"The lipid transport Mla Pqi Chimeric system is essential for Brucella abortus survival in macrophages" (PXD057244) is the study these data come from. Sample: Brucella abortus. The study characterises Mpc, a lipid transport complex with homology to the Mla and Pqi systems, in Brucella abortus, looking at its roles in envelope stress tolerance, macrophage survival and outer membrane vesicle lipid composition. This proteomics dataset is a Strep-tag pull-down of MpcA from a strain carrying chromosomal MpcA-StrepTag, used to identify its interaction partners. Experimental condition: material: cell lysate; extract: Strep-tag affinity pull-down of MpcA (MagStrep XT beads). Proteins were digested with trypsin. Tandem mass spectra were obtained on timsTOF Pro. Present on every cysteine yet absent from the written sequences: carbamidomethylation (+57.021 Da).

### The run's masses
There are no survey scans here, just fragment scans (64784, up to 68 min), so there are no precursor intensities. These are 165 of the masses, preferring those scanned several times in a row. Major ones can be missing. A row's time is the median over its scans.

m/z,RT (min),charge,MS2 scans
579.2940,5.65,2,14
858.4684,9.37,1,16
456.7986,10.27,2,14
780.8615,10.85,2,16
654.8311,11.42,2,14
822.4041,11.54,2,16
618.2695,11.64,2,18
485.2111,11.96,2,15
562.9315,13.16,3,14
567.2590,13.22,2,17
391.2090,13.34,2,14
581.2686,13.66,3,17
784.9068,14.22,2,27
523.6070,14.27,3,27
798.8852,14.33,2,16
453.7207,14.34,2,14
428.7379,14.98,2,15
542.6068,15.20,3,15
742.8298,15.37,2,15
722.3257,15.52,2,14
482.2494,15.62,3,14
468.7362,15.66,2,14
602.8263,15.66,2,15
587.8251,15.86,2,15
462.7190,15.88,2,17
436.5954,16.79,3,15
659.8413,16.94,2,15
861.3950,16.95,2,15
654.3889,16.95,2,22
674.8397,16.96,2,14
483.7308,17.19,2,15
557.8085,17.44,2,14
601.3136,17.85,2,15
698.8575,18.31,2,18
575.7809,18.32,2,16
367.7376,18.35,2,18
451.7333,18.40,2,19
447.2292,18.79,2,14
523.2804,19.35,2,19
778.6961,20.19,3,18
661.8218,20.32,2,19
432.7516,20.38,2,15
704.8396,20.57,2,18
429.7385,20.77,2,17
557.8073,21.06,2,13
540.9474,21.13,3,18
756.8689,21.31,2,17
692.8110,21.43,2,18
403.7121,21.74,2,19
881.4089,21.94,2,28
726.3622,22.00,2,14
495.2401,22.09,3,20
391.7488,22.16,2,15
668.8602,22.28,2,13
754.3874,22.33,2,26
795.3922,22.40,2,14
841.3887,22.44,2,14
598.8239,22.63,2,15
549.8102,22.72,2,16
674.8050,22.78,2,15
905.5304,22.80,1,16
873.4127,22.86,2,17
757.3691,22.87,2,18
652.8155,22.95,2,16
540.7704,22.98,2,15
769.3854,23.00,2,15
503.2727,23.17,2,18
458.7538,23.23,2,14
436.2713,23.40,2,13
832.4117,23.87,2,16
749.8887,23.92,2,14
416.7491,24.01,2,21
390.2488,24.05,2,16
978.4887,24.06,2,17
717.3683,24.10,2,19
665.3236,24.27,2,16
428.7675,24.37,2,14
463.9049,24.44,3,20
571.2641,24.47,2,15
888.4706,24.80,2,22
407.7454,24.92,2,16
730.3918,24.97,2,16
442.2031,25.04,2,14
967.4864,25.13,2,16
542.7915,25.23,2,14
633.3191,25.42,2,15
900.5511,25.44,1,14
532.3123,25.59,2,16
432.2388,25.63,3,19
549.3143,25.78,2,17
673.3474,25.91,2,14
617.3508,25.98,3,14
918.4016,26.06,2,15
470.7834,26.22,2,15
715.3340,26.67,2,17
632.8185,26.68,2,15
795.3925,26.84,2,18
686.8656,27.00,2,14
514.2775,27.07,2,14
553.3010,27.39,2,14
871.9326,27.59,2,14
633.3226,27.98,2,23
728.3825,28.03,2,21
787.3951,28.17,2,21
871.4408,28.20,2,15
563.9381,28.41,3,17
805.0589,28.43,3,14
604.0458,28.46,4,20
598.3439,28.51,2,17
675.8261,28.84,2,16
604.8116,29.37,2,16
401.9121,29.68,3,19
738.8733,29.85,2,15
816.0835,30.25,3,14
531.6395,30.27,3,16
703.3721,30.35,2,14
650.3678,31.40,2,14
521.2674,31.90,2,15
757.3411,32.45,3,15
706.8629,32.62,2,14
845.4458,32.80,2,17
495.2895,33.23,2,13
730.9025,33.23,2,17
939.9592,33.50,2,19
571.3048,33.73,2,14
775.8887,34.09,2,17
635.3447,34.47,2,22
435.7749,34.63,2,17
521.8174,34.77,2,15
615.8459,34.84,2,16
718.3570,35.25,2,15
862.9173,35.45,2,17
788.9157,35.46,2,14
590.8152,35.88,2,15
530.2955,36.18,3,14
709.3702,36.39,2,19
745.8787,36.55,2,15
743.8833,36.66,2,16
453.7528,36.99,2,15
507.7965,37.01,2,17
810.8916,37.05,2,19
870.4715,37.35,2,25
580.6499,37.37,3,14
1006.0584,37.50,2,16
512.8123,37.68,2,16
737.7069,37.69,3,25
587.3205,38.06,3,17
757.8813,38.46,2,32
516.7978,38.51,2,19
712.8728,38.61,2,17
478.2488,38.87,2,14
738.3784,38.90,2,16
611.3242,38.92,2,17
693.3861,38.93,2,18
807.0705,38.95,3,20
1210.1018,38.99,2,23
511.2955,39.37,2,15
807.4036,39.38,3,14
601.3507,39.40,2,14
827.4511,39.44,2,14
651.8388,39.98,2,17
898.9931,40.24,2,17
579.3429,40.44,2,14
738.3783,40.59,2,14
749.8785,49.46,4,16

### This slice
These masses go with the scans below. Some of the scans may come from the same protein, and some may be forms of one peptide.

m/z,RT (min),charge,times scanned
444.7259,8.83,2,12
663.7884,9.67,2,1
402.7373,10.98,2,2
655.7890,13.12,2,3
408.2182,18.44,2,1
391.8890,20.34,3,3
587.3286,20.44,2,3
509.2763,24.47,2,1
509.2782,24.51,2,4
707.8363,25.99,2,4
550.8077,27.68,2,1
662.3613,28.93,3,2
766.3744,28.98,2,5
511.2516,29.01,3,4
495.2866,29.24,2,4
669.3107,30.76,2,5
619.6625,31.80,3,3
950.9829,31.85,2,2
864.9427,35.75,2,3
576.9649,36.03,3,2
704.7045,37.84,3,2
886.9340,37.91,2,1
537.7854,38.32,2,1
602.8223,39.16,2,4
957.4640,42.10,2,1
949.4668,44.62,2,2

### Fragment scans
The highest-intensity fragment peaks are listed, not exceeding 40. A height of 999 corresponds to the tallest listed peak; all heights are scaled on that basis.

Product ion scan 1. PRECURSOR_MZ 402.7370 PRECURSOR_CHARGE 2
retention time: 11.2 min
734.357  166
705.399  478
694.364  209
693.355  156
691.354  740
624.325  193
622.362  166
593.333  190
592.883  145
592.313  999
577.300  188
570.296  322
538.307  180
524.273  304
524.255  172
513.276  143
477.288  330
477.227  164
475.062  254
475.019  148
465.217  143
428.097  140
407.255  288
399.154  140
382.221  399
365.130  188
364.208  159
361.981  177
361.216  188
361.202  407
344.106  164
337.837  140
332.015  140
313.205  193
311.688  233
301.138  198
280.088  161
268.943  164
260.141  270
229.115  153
Top hit: VLDAMKK
How sure: 0.95
Protein: Omp28, immunoreactive 28 kDa outer membrane protein (omp28, F8WJR8)
Fragment ions: y4 at 477.288, y5 at 592.313, y6 at 705.399

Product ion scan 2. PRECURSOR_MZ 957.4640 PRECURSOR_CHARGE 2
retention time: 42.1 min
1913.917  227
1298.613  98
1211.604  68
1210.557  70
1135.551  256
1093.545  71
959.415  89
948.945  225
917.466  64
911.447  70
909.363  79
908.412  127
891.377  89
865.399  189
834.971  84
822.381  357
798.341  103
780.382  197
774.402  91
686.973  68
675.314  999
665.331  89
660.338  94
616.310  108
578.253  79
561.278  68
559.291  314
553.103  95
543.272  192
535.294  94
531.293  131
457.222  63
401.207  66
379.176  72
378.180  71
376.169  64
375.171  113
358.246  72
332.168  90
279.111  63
Top hit: ALM(ox)NLGYEALFPAEACK
How sure: 0.99
Protein: Ribonucleoside-diphosphate reductase subunit beta (nrdF, Q577C9)
Fragment ions: b3 at 332.168, internal LM(ox)N at 375.171, y3 at 378.180, a5 at 531.293, b5 at 559.291, y5 at 578.253, b6 at 616.310, y6 at 675.314, y7 at 822.381, y15^2 at 865.399, b8-17 at 891.377, b8 at 908.412, y8-18 at 917.466, precursor-17^2 at 948.945, y10 at 1135.551, y11 at 1298.613, precursor at 1913.917

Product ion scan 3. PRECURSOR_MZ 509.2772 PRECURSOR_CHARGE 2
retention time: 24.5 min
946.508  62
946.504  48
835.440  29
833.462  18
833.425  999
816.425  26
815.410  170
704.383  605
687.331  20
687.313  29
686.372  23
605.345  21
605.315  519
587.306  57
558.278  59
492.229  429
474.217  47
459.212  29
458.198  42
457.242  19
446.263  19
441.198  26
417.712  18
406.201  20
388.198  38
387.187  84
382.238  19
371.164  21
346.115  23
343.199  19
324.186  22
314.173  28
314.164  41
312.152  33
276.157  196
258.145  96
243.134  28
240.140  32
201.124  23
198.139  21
Top hit: ALEVLSEEK
How sure: 0.99
Protein: Ribonucleoside-diphosphate reductase subunit beta (nrdF, Q577C9)
Fragment ions: internal LS at 201.124, internal LE at 243.134, y2-18 at 258.145, y2 at 276.157, b3 at 314.173, y3-18 at 387.187, internal LSEE at 459.212, y4-18 at 474.217, y4 at 492.229, y5-18 at 587.306, y5 at 605.315, y6-18 at 686.372, y6 at 704.383, y7-18 at 815.410, y7 at 833.425, y8 at 946.508

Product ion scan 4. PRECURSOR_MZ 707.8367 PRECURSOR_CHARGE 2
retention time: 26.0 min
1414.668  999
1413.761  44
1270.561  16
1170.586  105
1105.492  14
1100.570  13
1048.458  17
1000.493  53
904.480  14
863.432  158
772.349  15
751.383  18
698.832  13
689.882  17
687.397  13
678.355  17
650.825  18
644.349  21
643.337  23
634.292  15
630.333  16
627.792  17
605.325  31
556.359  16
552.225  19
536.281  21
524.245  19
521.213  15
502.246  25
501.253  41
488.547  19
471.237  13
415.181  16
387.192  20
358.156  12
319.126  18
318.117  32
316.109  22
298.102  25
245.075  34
Top hit: DEAVHGYYIGYK
How sure: 0.99
Protein: Ribonucleoside-diphosphate reductase subunit beta (nrdF, Q577C9)
Fragment ions: b2 at 245.075, b3-18 at 298.102, b3 at 316.109, b4 at 415.181, internal HGYY at 521.213, y5 at 643.337, precursor-18^2 at 698.832, y7 at 863.432, y8 at 1000.493, b9 at 1048.458, b10 at 1105.492, y10 at 1170.586

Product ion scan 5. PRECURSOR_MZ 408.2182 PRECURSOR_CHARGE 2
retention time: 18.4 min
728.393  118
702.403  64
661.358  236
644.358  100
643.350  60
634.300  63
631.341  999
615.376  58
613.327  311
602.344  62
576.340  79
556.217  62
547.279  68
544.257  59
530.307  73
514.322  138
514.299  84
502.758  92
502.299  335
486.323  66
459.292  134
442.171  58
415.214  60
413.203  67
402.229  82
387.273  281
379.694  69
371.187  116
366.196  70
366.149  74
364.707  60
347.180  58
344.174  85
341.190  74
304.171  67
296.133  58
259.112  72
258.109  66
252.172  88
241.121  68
Top hit: SPEDVLR
How sure: 0.98
Protein: Oxidoreductase, FAD-binding (BruAb1_0429, Q57EV9)
Fragment ions: y6^2 at 364.707, y3 at 387.273, y4 at 502.299, y5-18 at 613.327, y5 at 631.341, y6 at 728.393

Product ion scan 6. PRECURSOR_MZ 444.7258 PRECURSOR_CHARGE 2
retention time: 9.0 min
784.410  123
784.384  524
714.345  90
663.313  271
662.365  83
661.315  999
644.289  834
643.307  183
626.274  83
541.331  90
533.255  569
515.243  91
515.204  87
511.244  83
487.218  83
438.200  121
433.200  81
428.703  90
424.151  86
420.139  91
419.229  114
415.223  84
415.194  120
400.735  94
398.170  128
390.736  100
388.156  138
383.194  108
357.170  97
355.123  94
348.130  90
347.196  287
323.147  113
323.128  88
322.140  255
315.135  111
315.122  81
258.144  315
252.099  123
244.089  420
Top hit: NLQDAAEK
How sure: 0.90
Protein: Oxidoreductase, FAD-binding (BruAb1_0429, Q57EV9)
Fragment ions: y2-18 at 258.144, y3 at 347.196, y5-18 at 515.243, y5 at 533.255, y6-18 at 643.307, y6-17 at 644.289, y6 at 661.315

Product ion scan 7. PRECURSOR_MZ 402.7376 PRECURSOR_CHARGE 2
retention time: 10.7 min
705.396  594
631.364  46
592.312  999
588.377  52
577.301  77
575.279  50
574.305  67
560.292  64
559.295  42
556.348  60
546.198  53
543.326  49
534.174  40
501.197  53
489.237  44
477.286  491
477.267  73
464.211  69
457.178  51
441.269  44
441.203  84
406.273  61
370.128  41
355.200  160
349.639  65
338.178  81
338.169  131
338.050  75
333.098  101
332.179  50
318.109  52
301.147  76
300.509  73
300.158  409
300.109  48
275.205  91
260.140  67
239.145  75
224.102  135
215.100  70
Same precursor as scan 1 and at about the same time. The peaks in common include scan 1's y4, y5 and y6.
Top hit: VLDAMKK
How sure: 0.95
Protein: Omp28, immunoreactive 28 kDa outer membrane protein (omp28, F8WJR8)
Fragment ions: y4^2 at 239.145, internal MK at 260.140, y2 at 275.205, internal LDA at 300.158, internal DAM at 318.109, y4 at 477.286, y5-18 at 574.305, y5-17 at 575.279, y5 at 592.312, y6 at 705.396

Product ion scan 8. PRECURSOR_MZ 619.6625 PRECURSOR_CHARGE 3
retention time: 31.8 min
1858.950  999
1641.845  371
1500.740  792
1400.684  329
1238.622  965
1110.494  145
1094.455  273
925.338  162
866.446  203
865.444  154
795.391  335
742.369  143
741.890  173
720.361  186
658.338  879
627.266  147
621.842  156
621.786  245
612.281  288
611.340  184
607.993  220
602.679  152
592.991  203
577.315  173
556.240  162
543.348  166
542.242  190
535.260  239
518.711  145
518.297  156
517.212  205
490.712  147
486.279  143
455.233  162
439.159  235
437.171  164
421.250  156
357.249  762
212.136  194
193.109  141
Top hit: KSTLILDQYHADDPLK
How sure: 0.90
Protein: Ribonucleoside-diphosphate reductase subunit beta (nrdF, Q577C9)
Fragment ions: y3 at 357.249, internal HADD at 439.159, b5 at 543.348, y6 at 658.338, y7 at 795.391, b13 at 1500.740, y14 at 1641.845

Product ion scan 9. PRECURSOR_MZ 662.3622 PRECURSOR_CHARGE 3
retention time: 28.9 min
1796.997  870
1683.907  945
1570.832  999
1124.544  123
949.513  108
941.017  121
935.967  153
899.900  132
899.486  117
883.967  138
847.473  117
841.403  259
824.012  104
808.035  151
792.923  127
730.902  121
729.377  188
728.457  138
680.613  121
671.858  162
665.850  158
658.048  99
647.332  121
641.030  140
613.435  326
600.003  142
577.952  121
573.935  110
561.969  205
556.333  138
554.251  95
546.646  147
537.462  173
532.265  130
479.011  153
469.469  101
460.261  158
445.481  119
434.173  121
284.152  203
Top hit: STLILDQYHADDPLKKK
How sure: 0.99
Protein: Ribonucleoside-diphosphate reductase subunit beta (nrdF, Q577C9)
Fragment ions: y5 at 613.435, y11^2 at 671.858, y6 at 728.457, y12^2 at 729.377, y16-17^2 at 941.017, y16^2 at 949.513, y13 at 1570.832, y14 at 1683.907, y15 at 1796.997

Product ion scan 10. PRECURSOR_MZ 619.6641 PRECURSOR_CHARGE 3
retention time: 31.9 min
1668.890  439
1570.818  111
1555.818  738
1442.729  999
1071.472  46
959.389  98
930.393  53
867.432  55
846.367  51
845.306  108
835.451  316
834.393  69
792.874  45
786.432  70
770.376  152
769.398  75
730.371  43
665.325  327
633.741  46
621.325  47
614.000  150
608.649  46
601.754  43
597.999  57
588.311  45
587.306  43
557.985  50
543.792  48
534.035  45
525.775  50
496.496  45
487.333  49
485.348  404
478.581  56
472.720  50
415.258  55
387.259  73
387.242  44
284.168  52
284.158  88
Relative to scan 9, the neutral mass is about 128.09 Da lighter. Shifted by that mass, divided by the ion's charge: scan 9's y5 to 485.348 (y4 here), y12^2 to 665.325 (y11^2 here), y13 to 1442.729 (y12 here), y14 to 1555.818 (y13 here), y15 to 1668.890 (y14 here).
Top hit: STLILDQYHADDPLKK
How sure: 0.90
Protein: Ribonucleoside-diphosphate reductase subunit beta (nrdF, Q577C9)
Fragment ions: b3-18 at 284.158, a4 at 387.259, b4 at 415.258, y4 at 485.348, y9^2 at 543.792, y11^2 at 665.325, y7-17 at 769.398, y7 at 786.432, y12 at 1442.729, y13 at 1555.818, y14 at 1668.890

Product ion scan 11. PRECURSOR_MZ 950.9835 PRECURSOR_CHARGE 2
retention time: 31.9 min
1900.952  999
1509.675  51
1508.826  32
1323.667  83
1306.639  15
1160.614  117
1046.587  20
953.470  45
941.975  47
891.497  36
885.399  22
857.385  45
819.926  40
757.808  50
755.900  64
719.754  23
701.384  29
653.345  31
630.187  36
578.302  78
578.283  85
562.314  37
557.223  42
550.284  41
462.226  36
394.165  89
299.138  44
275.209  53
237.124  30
Top hit: YTEALYDGVGLTEDVKK
How sure: 0.90
Protein: Ribonucleoside-diphosphate reductase subunit beta (nrdF, Q577C9)
Fragment ions: a2 at 237.124, y2 at 275.209, b3 at 394.165, a5 at 550.284, b5 at 578.283, y12-18^2 at 653.345, y6-18 at 701.384, precursor-18^2 at 941.975, y11 at 1160.614, y12-17 at 1306.639, y12 at 1323.667, b14-18 at 1509.675, precursor at 1900.952

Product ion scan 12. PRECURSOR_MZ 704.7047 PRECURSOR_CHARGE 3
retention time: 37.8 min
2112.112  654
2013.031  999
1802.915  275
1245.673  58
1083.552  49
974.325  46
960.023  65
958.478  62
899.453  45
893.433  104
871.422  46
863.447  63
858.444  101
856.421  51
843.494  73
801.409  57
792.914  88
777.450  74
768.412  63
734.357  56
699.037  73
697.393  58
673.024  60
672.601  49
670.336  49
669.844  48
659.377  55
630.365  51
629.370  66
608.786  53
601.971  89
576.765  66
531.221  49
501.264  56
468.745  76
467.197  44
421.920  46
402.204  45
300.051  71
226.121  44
Top hit: VPLSNDIQSWETLKPQEK
How sure: 0.90
Protein: Ribonucleoside-diphosphate reductase subunit beta (nrdF, Q577C9)
Fragment ions: internal PQ at 226.121, y4 at 501.264, internal QSWE at 531.221, y5 at 629.370, precursor-17^3 at 699.037, y13-17^2 at 792.914, y13^2 at 801.409, y7 at 843.494, y14^2 at 858.444, y15-17^2 at 893.433, y16^2 at 958.478, y15 at 1802.915, y17 at 2013.031, precursor at 2112.112

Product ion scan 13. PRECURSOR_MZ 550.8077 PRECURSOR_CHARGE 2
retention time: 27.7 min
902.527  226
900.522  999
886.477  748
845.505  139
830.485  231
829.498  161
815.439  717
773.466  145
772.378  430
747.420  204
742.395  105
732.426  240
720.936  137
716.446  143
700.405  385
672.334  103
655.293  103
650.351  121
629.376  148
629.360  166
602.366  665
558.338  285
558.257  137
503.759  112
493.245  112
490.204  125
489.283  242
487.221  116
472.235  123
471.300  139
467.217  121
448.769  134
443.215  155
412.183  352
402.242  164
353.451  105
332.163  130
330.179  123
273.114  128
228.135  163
Top hit: TLADAAGVGLGR
How sure: 0.99
Protein: Omp28, immunoreactive 28 kDa outer membrane protein (omp28, F8WJR8)
Fragment ions: internal AGV at 228.135, y4 at 402.242, b5 at 472.235, y6 at 558.338, y7 at 629.376, y8 at 700.405, y9 at 815.439, y10 at 886.477

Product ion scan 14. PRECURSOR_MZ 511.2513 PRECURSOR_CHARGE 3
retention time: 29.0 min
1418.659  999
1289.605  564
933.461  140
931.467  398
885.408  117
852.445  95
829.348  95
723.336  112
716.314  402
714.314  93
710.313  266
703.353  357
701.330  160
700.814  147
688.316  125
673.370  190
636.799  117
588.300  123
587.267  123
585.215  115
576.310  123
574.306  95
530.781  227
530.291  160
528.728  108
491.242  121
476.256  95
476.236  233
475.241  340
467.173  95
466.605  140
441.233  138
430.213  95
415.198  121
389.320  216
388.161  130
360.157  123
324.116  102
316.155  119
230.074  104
Top hit: IEDDKDLEVWNR
How sure: 0.99
Protein: Ribonucleoside-diphosphate reductase subunit beta (nrdF, Q577C9)
Fragment ions: b7^2 at 415.198, y3 at 475.241, y8^2 at 530.291, y4 at 574.306, y10-17^2 at 636.799, a6 at 688.316, y11-18^2 at 700.814, y11-17^2 at 701.330, y5 at 703.353, b6 at 716.314, y7 at 931.467, y10 at 1289.605, y11 at 1418.659

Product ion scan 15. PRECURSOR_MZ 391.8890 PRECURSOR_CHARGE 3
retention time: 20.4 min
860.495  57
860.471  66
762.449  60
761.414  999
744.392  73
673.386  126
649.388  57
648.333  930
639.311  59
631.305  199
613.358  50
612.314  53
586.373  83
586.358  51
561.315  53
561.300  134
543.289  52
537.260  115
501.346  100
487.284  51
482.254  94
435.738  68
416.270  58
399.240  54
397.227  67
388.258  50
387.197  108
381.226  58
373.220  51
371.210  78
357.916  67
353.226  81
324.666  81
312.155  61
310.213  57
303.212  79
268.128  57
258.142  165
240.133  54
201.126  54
Compared with scan 3, the neutral mass is about 156.11 Da heavier. Moved by the same mass: scan 3's y4 to 648.333 (y5 here), y5 to 761.414 (y6 here), y6 to 860.495 (y7 here).
Top hit: ALEVLSEEKR
How sure: 0.99
Protein: Ribonucleoside-diphosphate reductase subunit beta (nrdF, Q577C9)
Fragment ions: internal LS at 201.126, y2 at 303.212, y5^2 at 324.666, y4-18 at 543.289, y4 at 561.300, b6 at 613.358, y5-17 at 631.305, y5 at 648.333, y6-17 at 744.392, y6 at 761.414, y7 at 860.495

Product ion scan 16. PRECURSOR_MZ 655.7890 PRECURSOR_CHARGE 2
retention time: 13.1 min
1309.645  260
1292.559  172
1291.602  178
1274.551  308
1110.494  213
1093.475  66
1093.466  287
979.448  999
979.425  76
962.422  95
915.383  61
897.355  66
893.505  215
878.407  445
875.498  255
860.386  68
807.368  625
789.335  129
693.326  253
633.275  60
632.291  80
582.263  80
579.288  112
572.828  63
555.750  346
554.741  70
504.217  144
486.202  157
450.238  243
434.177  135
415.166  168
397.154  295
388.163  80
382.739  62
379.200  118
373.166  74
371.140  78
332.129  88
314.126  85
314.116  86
Top hit: EAMTANNEAMTK
How sure: 0.99
Protein: Omp28, immunoreactive 28 kDa outer membrane protein (omp28, F8WJR8)
Fragment ions: b3-18 at 314.116, b3 at 332.129, y3 at 379.200, b4-18 at 415.166, y4 at 450.238, b5-18 at 486.202, b5 at 504.217, y10^2 at 555.750, y5 at 579.288, y11-18^2 at 582.263, y6 at 693.326, y7 at 807.368, y8-18 at 860.386, y8 at 878.407, y9-17 at 962.422, y9 at 979.448, y10-17 at 1093.466, y10 at 1110.494

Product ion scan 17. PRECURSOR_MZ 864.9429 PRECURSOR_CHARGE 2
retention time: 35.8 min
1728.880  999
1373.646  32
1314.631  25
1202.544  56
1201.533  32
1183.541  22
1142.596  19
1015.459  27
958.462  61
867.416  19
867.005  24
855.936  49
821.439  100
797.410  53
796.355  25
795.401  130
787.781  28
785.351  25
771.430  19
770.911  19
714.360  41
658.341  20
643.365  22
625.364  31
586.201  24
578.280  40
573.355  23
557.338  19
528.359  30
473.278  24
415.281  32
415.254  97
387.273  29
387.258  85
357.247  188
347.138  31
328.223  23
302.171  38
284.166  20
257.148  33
Compared with scan 8, the neutral mass is about 128.09 Da lighter. The peaks in common include that scan's y3, y6 and y7. Shifted by that mass: scan 8's b5 to 415.254 (b4 here).
Top hit: STLILDQYHADDPLK
How sure: 0.99
Protein: Ribonucleoside-diphosphate reductase subunit beta (nrdF, Q577C9)
Fragment ions: b3 at 302.171, internal TLI at 328.223, y3 at 357.247, a4 at 387.258, b4 at 415.254, b6-18 at 625.364, b6 at 643.365, y6 at 658.341, y12^2 at 714.360, y13^2 at 770.911, b7 at 771.430, y7 at 795.401, y14^2 at 821.439, precursor-18^2 at 855.936, y8 at 958.462, b10 at 1142.596, y10-18 at 1183.541, y10 at 1201.533, y11 at 1314.631, precursor at 1728.880

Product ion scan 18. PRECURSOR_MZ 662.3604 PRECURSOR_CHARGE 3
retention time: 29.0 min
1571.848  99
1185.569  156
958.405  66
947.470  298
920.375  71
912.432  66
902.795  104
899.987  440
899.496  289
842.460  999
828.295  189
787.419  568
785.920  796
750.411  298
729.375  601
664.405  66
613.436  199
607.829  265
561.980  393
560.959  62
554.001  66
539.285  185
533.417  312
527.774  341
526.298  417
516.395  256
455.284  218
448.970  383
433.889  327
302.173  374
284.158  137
Against scan 10, the neutral mass is about 128.09 Da heavier. Moved by the same mass, divided by the ion's charge: that scan's y4 to 613.436 (y5 here), y9^2 to 607.829 (y10^2 here), y11^2 to 729.375 (y12^2 here).
Top hit: STLILDQYHADDPLKKK
How sure: 0.90
Protein: Ribonucleoside-diphosphate reductase subunit beta (nrdF, Q577C9)
Fragment ions: b3-18 at 284.158, b3 at 302.173, y4 at 516.395, y9^2 at 526.298, b9-17^2 at 527.774, y10^2 at 607.829, y5 at 613.436, y12^2 at 729.375, y13^2 at 785.920, y14^2 at 842.460

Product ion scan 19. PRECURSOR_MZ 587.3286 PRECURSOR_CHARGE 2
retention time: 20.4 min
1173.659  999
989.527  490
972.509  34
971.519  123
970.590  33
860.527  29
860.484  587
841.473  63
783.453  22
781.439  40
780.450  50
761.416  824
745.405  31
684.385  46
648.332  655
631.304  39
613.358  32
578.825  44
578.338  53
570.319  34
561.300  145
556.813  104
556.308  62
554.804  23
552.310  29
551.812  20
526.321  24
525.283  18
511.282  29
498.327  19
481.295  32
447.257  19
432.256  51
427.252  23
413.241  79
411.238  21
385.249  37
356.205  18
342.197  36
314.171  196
The same neutral mass as scan 15, in a different charge state and at about the same time. Recurring here: that scan's b6, y4, y5, y6 and y7.
Top hit: ALEVLSEEKR
How sure: 0.99
Protein: Ribonucleoside-diphosphate reductase subunit beta (nrdF, Q577C9)
Fragment ions: b3 at 314.171, b4 at 413.241, y3 at 432.256, a5 at 498.327, b5 at 526.321, y9^2 at 551.812, y4 at 561.300, b6 at 613.358, y5-17 at 631.304, y5 at 648.332, y6 at 761.416, y7 at 860.484, y8-18 at 971.519, y8-17 at 972.509, y8 at 989.527

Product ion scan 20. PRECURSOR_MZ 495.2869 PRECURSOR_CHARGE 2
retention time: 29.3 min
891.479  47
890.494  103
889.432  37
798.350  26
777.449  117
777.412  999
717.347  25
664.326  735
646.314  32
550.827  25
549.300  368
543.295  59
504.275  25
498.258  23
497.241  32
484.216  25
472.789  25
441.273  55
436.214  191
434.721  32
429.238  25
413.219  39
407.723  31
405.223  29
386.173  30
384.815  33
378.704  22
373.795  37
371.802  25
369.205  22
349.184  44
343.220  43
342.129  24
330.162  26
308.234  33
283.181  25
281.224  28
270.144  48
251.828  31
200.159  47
Top hit: VLIDISSSR
How sure: 0.99
Protein: Oxidoreductase, FAD-binding (BruAb1_0429, Q57EV9)
Fragment ions: b3-18 at 308.234, y3 at 349.184, internal IDIS at 429.238, y4 at 436.214, b4 at 441.273, y5 at 549.300, y6-18 at 646.314, y6 at 664.326, y7 at 777.412, y8 at 890.494

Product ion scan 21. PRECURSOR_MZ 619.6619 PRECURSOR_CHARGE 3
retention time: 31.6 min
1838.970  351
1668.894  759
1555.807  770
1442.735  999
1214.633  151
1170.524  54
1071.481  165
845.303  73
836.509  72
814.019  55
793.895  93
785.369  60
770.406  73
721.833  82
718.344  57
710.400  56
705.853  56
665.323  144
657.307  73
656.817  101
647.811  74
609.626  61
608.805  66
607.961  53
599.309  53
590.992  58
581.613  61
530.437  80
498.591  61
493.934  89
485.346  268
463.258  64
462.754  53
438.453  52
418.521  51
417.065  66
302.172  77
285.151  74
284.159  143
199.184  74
Same precursor as scan 10 and at about the same time. Shared peaks include that scan's y4, y11^2, y12, y13 and y14.
Top hit: STLILDQYHADDPLKK
How sure: 0.90
Protein: Ribonucleoside-diphosphate reductase subunit beta (nrdF, Q577C9)
Fragment ions: b3-18 at 284.159, b3 at 302.172, y4 at 485.346, y10-17^2 at 599.309, y11-17^2 at 656.817, y11^2 at 665.323, y10 at 1214.633, y12 at 1442.735, y13 at 1555.807, y14 at 1668.894

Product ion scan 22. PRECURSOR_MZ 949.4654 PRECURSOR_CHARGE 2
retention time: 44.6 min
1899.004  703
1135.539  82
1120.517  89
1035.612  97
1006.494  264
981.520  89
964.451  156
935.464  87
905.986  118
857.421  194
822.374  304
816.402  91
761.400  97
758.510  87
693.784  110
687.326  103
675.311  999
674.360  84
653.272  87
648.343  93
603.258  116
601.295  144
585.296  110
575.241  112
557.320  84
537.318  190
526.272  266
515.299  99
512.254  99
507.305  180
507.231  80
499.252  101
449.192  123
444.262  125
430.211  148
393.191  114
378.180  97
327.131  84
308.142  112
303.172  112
Relative to scan 2, the neutral mass is about 16.00 Da lighter. The peaks in common include that scan's y3, y6, y7 and y10.
Top hit: ALMNLGYEALFPAEACK
How sure: 0.99
Protein: Ribonucleoside-diphosphate reductase subunit beta (nrdF, Q577C9)
Fragment ions: y3 at 378.180, b4 at 430.211, b5-17 at 526.272, y6 at 675.311, y7 at 822.374, y8 at 935.464, y9 at 1006.494, y10 at 1135.539

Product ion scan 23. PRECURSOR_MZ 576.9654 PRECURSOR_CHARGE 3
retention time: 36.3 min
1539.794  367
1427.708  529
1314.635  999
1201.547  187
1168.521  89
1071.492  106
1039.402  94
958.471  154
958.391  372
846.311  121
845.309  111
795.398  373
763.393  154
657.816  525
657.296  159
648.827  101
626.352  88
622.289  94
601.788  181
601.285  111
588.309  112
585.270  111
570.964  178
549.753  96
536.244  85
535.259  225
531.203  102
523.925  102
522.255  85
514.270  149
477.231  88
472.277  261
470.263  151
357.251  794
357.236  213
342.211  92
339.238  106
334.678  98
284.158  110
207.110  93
Same neutral mass as scan 17, at another charge. The peaks in common include that scan's y3, y7, y8, y10 and y11.
Top hit: STLILDQYHADDPLK
How sure: 0.99
Protein: Ribonucleoside-diphosphate reductase subunit beta (nrdF, Q577C9)
Fragment ions: b3-18 at 284.158, y3-18 at 339.238, y3 at 357.251, internal ILDQ at 470.263, y4 at 472.277, y13^3 at 514.270, y9-17^2 at 535.259, precursor-18^3 at 570.964, y10^2 at 601.285, y11-18^2 at 648.827, y11^2 at 657.816, y7 at 795.398, y8 at 958.471, y10 at 1201.547, y11 at 1314.635, y12 at 1427.708

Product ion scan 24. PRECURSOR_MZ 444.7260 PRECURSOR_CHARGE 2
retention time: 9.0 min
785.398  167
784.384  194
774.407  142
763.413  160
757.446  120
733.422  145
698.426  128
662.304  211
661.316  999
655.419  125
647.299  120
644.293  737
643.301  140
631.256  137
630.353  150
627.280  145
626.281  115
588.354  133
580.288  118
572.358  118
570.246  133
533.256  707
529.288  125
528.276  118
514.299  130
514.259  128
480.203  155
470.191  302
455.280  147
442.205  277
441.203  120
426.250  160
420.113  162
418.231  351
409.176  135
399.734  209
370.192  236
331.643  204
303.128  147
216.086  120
Top hit: NLQDAAEK
How sure: 0.99
Protein: Oxidoreductase, FAD-binding (BruAb1_0429, Q57EV9)
Fragment ions: y4 at 418.231, y5 at 533.256, y6-18 at 643.301, y6-17 at 644.293, y6 at 661.316, y7 at 774.407

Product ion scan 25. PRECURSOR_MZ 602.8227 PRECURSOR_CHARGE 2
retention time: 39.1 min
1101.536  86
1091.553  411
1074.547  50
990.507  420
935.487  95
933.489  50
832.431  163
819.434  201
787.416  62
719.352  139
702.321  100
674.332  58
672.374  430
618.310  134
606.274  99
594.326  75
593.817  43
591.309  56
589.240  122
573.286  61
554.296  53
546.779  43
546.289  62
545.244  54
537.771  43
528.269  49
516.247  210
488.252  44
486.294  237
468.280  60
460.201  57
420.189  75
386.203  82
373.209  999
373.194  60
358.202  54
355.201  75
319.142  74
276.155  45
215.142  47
Top hit: LTGNFWLPEK
How sure: 0.99
Protein: Ribonucleoside-diphosphate reductase subunit beta (nrdF, Q577C9)
Fragment ions: b2 at 215.142, y2 at 276.155, internal GNF at 319.142, y3-18 at 355.201, y3 at 373.209, b4 at 386.203, internal TGNF at 420.189, y4-18 at 468.280, y4 at 486.294, b5-17 at 516.247, y9-17^2 at 537.771, y9^2 at 546.289, precursor-18^2 at 593.817, y5 at 672.374, b6-17 at 702.321, b6 at 719.352, y6 at 819.434, b7 at 832.431, y7 at 933.489, y8 at 990.507, y9 at 1091.553

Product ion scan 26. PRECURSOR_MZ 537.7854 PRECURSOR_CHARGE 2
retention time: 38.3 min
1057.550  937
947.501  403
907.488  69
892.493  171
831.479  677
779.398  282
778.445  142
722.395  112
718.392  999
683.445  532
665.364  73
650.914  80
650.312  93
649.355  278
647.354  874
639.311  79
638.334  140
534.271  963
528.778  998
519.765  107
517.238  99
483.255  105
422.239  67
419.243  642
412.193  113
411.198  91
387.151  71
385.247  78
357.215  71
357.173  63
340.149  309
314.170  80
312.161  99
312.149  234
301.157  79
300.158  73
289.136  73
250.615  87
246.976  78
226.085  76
Top hit: QDIALDLMR
How sure: 0.99
Protein: Oxidoreductase, FAD-binding (BruAb1_0429, Q57EV9)
Fragment ions: b2-18 at 226.085, y2-17 at 289.136, internal DIA at 300.158, b3-17 at 340.149, b3 at 357.173, y3 at 419.243, precursor-18^2 at 528.778, y4 at 534.271, y5 at 647.354, y6 at 718.392, y7 at 831.479

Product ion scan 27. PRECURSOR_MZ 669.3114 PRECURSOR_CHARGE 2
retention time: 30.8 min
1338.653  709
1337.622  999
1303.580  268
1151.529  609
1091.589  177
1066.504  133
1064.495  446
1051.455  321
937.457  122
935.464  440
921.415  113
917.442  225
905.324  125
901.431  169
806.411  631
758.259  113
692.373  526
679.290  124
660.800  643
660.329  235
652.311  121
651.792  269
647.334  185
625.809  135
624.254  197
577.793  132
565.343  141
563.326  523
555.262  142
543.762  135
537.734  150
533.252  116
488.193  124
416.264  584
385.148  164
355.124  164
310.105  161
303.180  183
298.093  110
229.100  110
Top hit: WSEENEFLQR
How sure: 0.99
Protein: Ribonucleoside-diphosphate reductase subunit beta (nrdF, Q577C9)
Fragment ions: y2 at 303.180, b3-18 at 385.148, y3 at 416.264, y4 at 563.326, precursor-17^2 at 660.800, y5 at 692.373, b6-17 at 758.259, y6 at 806.411, b7-17 at 905.324, y7-18 at 917.442, y7 at 935.464, y8 at 1064.495, y9 at 1151.529

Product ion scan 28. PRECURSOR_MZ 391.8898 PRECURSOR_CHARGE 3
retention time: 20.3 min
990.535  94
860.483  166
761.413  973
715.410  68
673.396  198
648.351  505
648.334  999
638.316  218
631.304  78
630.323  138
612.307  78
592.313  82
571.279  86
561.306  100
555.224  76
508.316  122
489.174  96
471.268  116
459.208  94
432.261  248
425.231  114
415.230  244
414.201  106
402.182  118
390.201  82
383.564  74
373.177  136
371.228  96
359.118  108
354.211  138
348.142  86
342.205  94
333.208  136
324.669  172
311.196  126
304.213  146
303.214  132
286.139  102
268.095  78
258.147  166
The same precursor as scan 15 and at about the same time. The peaks in common include that scan's y2, y4, y5, y5^2, y6 and y7.
Top hit: ALEVLSEEKR
How sure: 0.99
Protein: Ribonucleoside-diphosphate reductase subunit beta (nrdF, Q577C9)
Fragment ions: internal EK at 258.147, y2 at 303.214, y5^2 at 324.669, internal LEV at 342.205, y3-17 at 415.230, y3 at 432.261, internal LSEE at 459.208, b5-18 at 508.316, y4 at 561.306, y5-18 at 630.323, y5-17 at 631.304, y5 at 648.334, y6 at 761.413, y7 at 860.483

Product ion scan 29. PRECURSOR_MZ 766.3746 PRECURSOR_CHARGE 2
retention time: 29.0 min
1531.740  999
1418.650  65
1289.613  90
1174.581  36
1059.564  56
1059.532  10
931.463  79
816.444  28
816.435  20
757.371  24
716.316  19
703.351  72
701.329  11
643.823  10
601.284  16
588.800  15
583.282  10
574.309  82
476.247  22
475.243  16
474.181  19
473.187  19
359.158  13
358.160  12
The same neutral mass as scan 14, at another charge and at about the same time. The peaks in common include that scan's b6, y3, y4, y5, y7, y10 and y11.
Top hit: IEDDKDLEVWNR
How sure: 0.99
Protein: Ribonucleoside-diphosphate reductase subunit beta (nrdF, Q577C9)
Fragment ions: b3 at 358.160, internal DDK at 359.158, b4 at 473.187, internal DDKD at 474.181, y3 at 475.243, y4 at 574.309, b5 at 601.284, y5 at 703.351, b6 at 716.316, precursor-18^2 at 757.371, y6 at 816.435, y7 at 931.463, y8 at 1059.564, y9 at 1174.581, y10 at 1289.613, y11 at 1418.650, precursor at 1531.740

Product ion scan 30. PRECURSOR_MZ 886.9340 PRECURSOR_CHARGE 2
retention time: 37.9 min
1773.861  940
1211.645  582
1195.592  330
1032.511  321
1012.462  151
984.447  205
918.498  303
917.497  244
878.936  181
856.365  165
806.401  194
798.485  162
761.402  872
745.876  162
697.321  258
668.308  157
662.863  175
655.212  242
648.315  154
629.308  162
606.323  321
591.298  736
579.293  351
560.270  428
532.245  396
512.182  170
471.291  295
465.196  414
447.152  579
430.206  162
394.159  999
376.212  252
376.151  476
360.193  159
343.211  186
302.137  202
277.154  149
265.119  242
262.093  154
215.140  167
Against scan 11, this peptide measures about 128.10 Da lighter. Shared peaks include scan 11's b3. Moved by the same mass: that scan's y11 to 1032.511 (y10 here), y12 to 1195.592 (y11 here).
Top hit: YTEALYDGVGLTEDVK
How sure: 0.99
Protein: Ribonucleoside-diphosphate reductase subunit beta (nrdF, Q577C9)
Fragment ions: internal LT at 215.140, b2 at 265.119, internal LY at 277.154, internal TEA at 302.137, b3-18 at 376.151, b3 at 394.159, b4 at 465.196, b5-18 at 560.270, y5 at 591.298, y14-18^2 at 745.876, y7 at 761.402, b7 at 856.365, y9 at 917.497, b9 at 1012.462, y10 at 1032.511, y11 at 1195.592

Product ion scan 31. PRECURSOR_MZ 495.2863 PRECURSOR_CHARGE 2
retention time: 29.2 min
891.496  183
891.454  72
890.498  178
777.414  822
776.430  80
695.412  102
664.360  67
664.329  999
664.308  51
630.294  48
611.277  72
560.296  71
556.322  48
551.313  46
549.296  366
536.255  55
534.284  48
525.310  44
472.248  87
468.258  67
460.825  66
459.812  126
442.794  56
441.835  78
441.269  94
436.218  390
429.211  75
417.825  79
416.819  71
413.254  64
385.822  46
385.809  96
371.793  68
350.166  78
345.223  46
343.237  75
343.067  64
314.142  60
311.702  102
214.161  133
The same precursor as scan 20 and at about the same time. Recurring here: that scan's b4, y4, y5, y6, y7 and y8.
Top hit: VLIDISSSR
How sure: 0.99
Protein: Oxidoreductase, FAD-binding (BruAb1_0429, Q57EV9)
Fragment ions: y4 at 436.218, b4 at 441.269, y5 at 549.296, y6 at 664.329, y7 at 777.414, y8 at 890.498, y8 isotope at 891.496

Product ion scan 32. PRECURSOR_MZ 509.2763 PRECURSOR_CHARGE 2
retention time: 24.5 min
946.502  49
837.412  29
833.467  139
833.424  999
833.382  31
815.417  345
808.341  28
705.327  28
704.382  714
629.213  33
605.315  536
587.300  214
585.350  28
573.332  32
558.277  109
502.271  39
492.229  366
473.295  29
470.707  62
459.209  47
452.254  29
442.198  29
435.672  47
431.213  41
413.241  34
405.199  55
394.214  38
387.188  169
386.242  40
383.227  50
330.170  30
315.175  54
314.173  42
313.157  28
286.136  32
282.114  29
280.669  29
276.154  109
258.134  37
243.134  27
Same precursor as scan 3 and at about the same time. Recurring here: scan 3's b3, y2, y4, y5, y6, y7 and y8.
Top hit: ALEVLSEEK
How sure: 0.99
Protein: Ribonucleoside-diphosphate reductase subunit beta (nrdF, Q577C9)
Fragment ions: internal LE at 243.134, y2 at 276.154, b3 at 314.173, y3-18 at 387.188, y3 at 405.199, b4 at 413.241, internal LSEE at 459.209, y4 at 492.229, y5-18 at 587.300, y5 at 605.315, y6 at 704.382, y7-18 at 815.417, y7 at 833.424, y8 at 946.502

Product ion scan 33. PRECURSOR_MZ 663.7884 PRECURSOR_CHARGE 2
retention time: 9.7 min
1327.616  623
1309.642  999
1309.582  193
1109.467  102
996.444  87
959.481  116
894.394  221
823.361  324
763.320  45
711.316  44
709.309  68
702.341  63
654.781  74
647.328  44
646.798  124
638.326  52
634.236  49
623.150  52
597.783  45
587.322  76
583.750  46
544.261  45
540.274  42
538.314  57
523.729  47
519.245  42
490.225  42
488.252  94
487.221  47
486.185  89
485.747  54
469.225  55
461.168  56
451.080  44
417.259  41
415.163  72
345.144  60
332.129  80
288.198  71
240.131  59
Relative to scan 16, this peptide measures about 16.00 Da heavier. Shared peaks include that scan's b3. Moved by the same mass: that scan's y6 to 709.309, y7 to 823.361, y8 to 894.394.
Top hit: EAMTANNEAM(ox)TK
How sure: 0.90
Protein: Omp28, immunoreactive 28 kDa outer membrane protein (omp28, F8WJR8)
Fragment ions: b3 at 332.129, b4-18 at 415.163, precursor-18^2 at 654.781, y6 at 709.309, y7 at 823.361, y8 at 894.394, y10-17 at 1109.467

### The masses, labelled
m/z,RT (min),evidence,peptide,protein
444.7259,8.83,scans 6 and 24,NLQDAAEK,"Oxidoreductase, FAD-binding (Q57EV9)"
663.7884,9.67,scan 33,EAMTANNEAM(ox)TK,omp28
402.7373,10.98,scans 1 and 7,VLDAMKK,omp28
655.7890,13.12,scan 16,EAMTANNEAMTK,omp28
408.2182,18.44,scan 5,SPEDVLR,"Oxidoreductase, FAD-binding (Q57EV9)"
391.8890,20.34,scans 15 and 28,ALEVLSEEKR,nrdF
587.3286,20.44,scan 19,ALEVLSEEKR,nrdF
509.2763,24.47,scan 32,ALEVLSEEK,nrdF
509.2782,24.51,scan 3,ALEVLSEEK,nrdF
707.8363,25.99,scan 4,DEAVHGYYIGYK,nrdF
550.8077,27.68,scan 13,TLADAAGVGLGR,omp28
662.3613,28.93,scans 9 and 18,STLILDQYHADDPLKKK,nrdF
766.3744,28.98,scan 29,IEDDKDLEVWNR,nrdF
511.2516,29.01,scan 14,IEDDKDLEVWNR,nrdF
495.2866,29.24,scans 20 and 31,VLIDISSSR,"Oxidoreductase, FAD-binding (Q57EV9)"
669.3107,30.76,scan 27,WSEENEFLQR,nrdF
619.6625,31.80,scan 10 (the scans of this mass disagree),STLILDQYHADDPLKK,nrdF
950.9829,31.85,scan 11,YTEALYDGVGLTEDVKK,nrdF
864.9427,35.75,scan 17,STLILDQYHADDPLK,nrdF
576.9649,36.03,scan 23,STLILDQYHADDPLK,nrdF
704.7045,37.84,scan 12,VPLSNDIQSWETLKPQEK,nrdF
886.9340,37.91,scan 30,YTEALYDGVGLTEDVK,nrdF
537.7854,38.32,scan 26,QDIALDLMR,"Oxidoreductase, FAD-binding (Q57EV9)"
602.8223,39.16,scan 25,LTGNFWLPEK,nrdF
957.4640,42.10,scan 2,ALM(ox)NLGYEALFPAEACK,nrdF
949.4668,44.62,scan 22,ALMNLGYEALFPAEACK,nrdF

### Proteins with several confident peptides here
- Scans 1, 7, 13, 16 and 33: 3 peptides of Omp28, immunoreactive 28 kDa outer membrane protein (omp28, F8WJR8). These scans cover residues 70-88 and 186-197 of its 250 residues.
- Scans 2, 3, 4, 8, 9, 10, 11, 12, 14, 15, 17, 18, 19, 21, 22, 23, 25, 27, 28, 29, 30 and 32: 14 peptides of Ribonucleoside-diphosphate reductase subunit beta (nrdF, Q577C9). These scans cover residues 24-63, 134-161, 201-212, 216-225, 246-262 and 271-287 of its 329 residues.
- Scans 5, 6, 20, 24, 26 and 31: 4 peptides of Oxidoreductase, FAD-binding (BruAb1_0429, Q57EV9). These scans cover residues 119-126, 231-237, 283-291 and 444-452 of its 470 residues.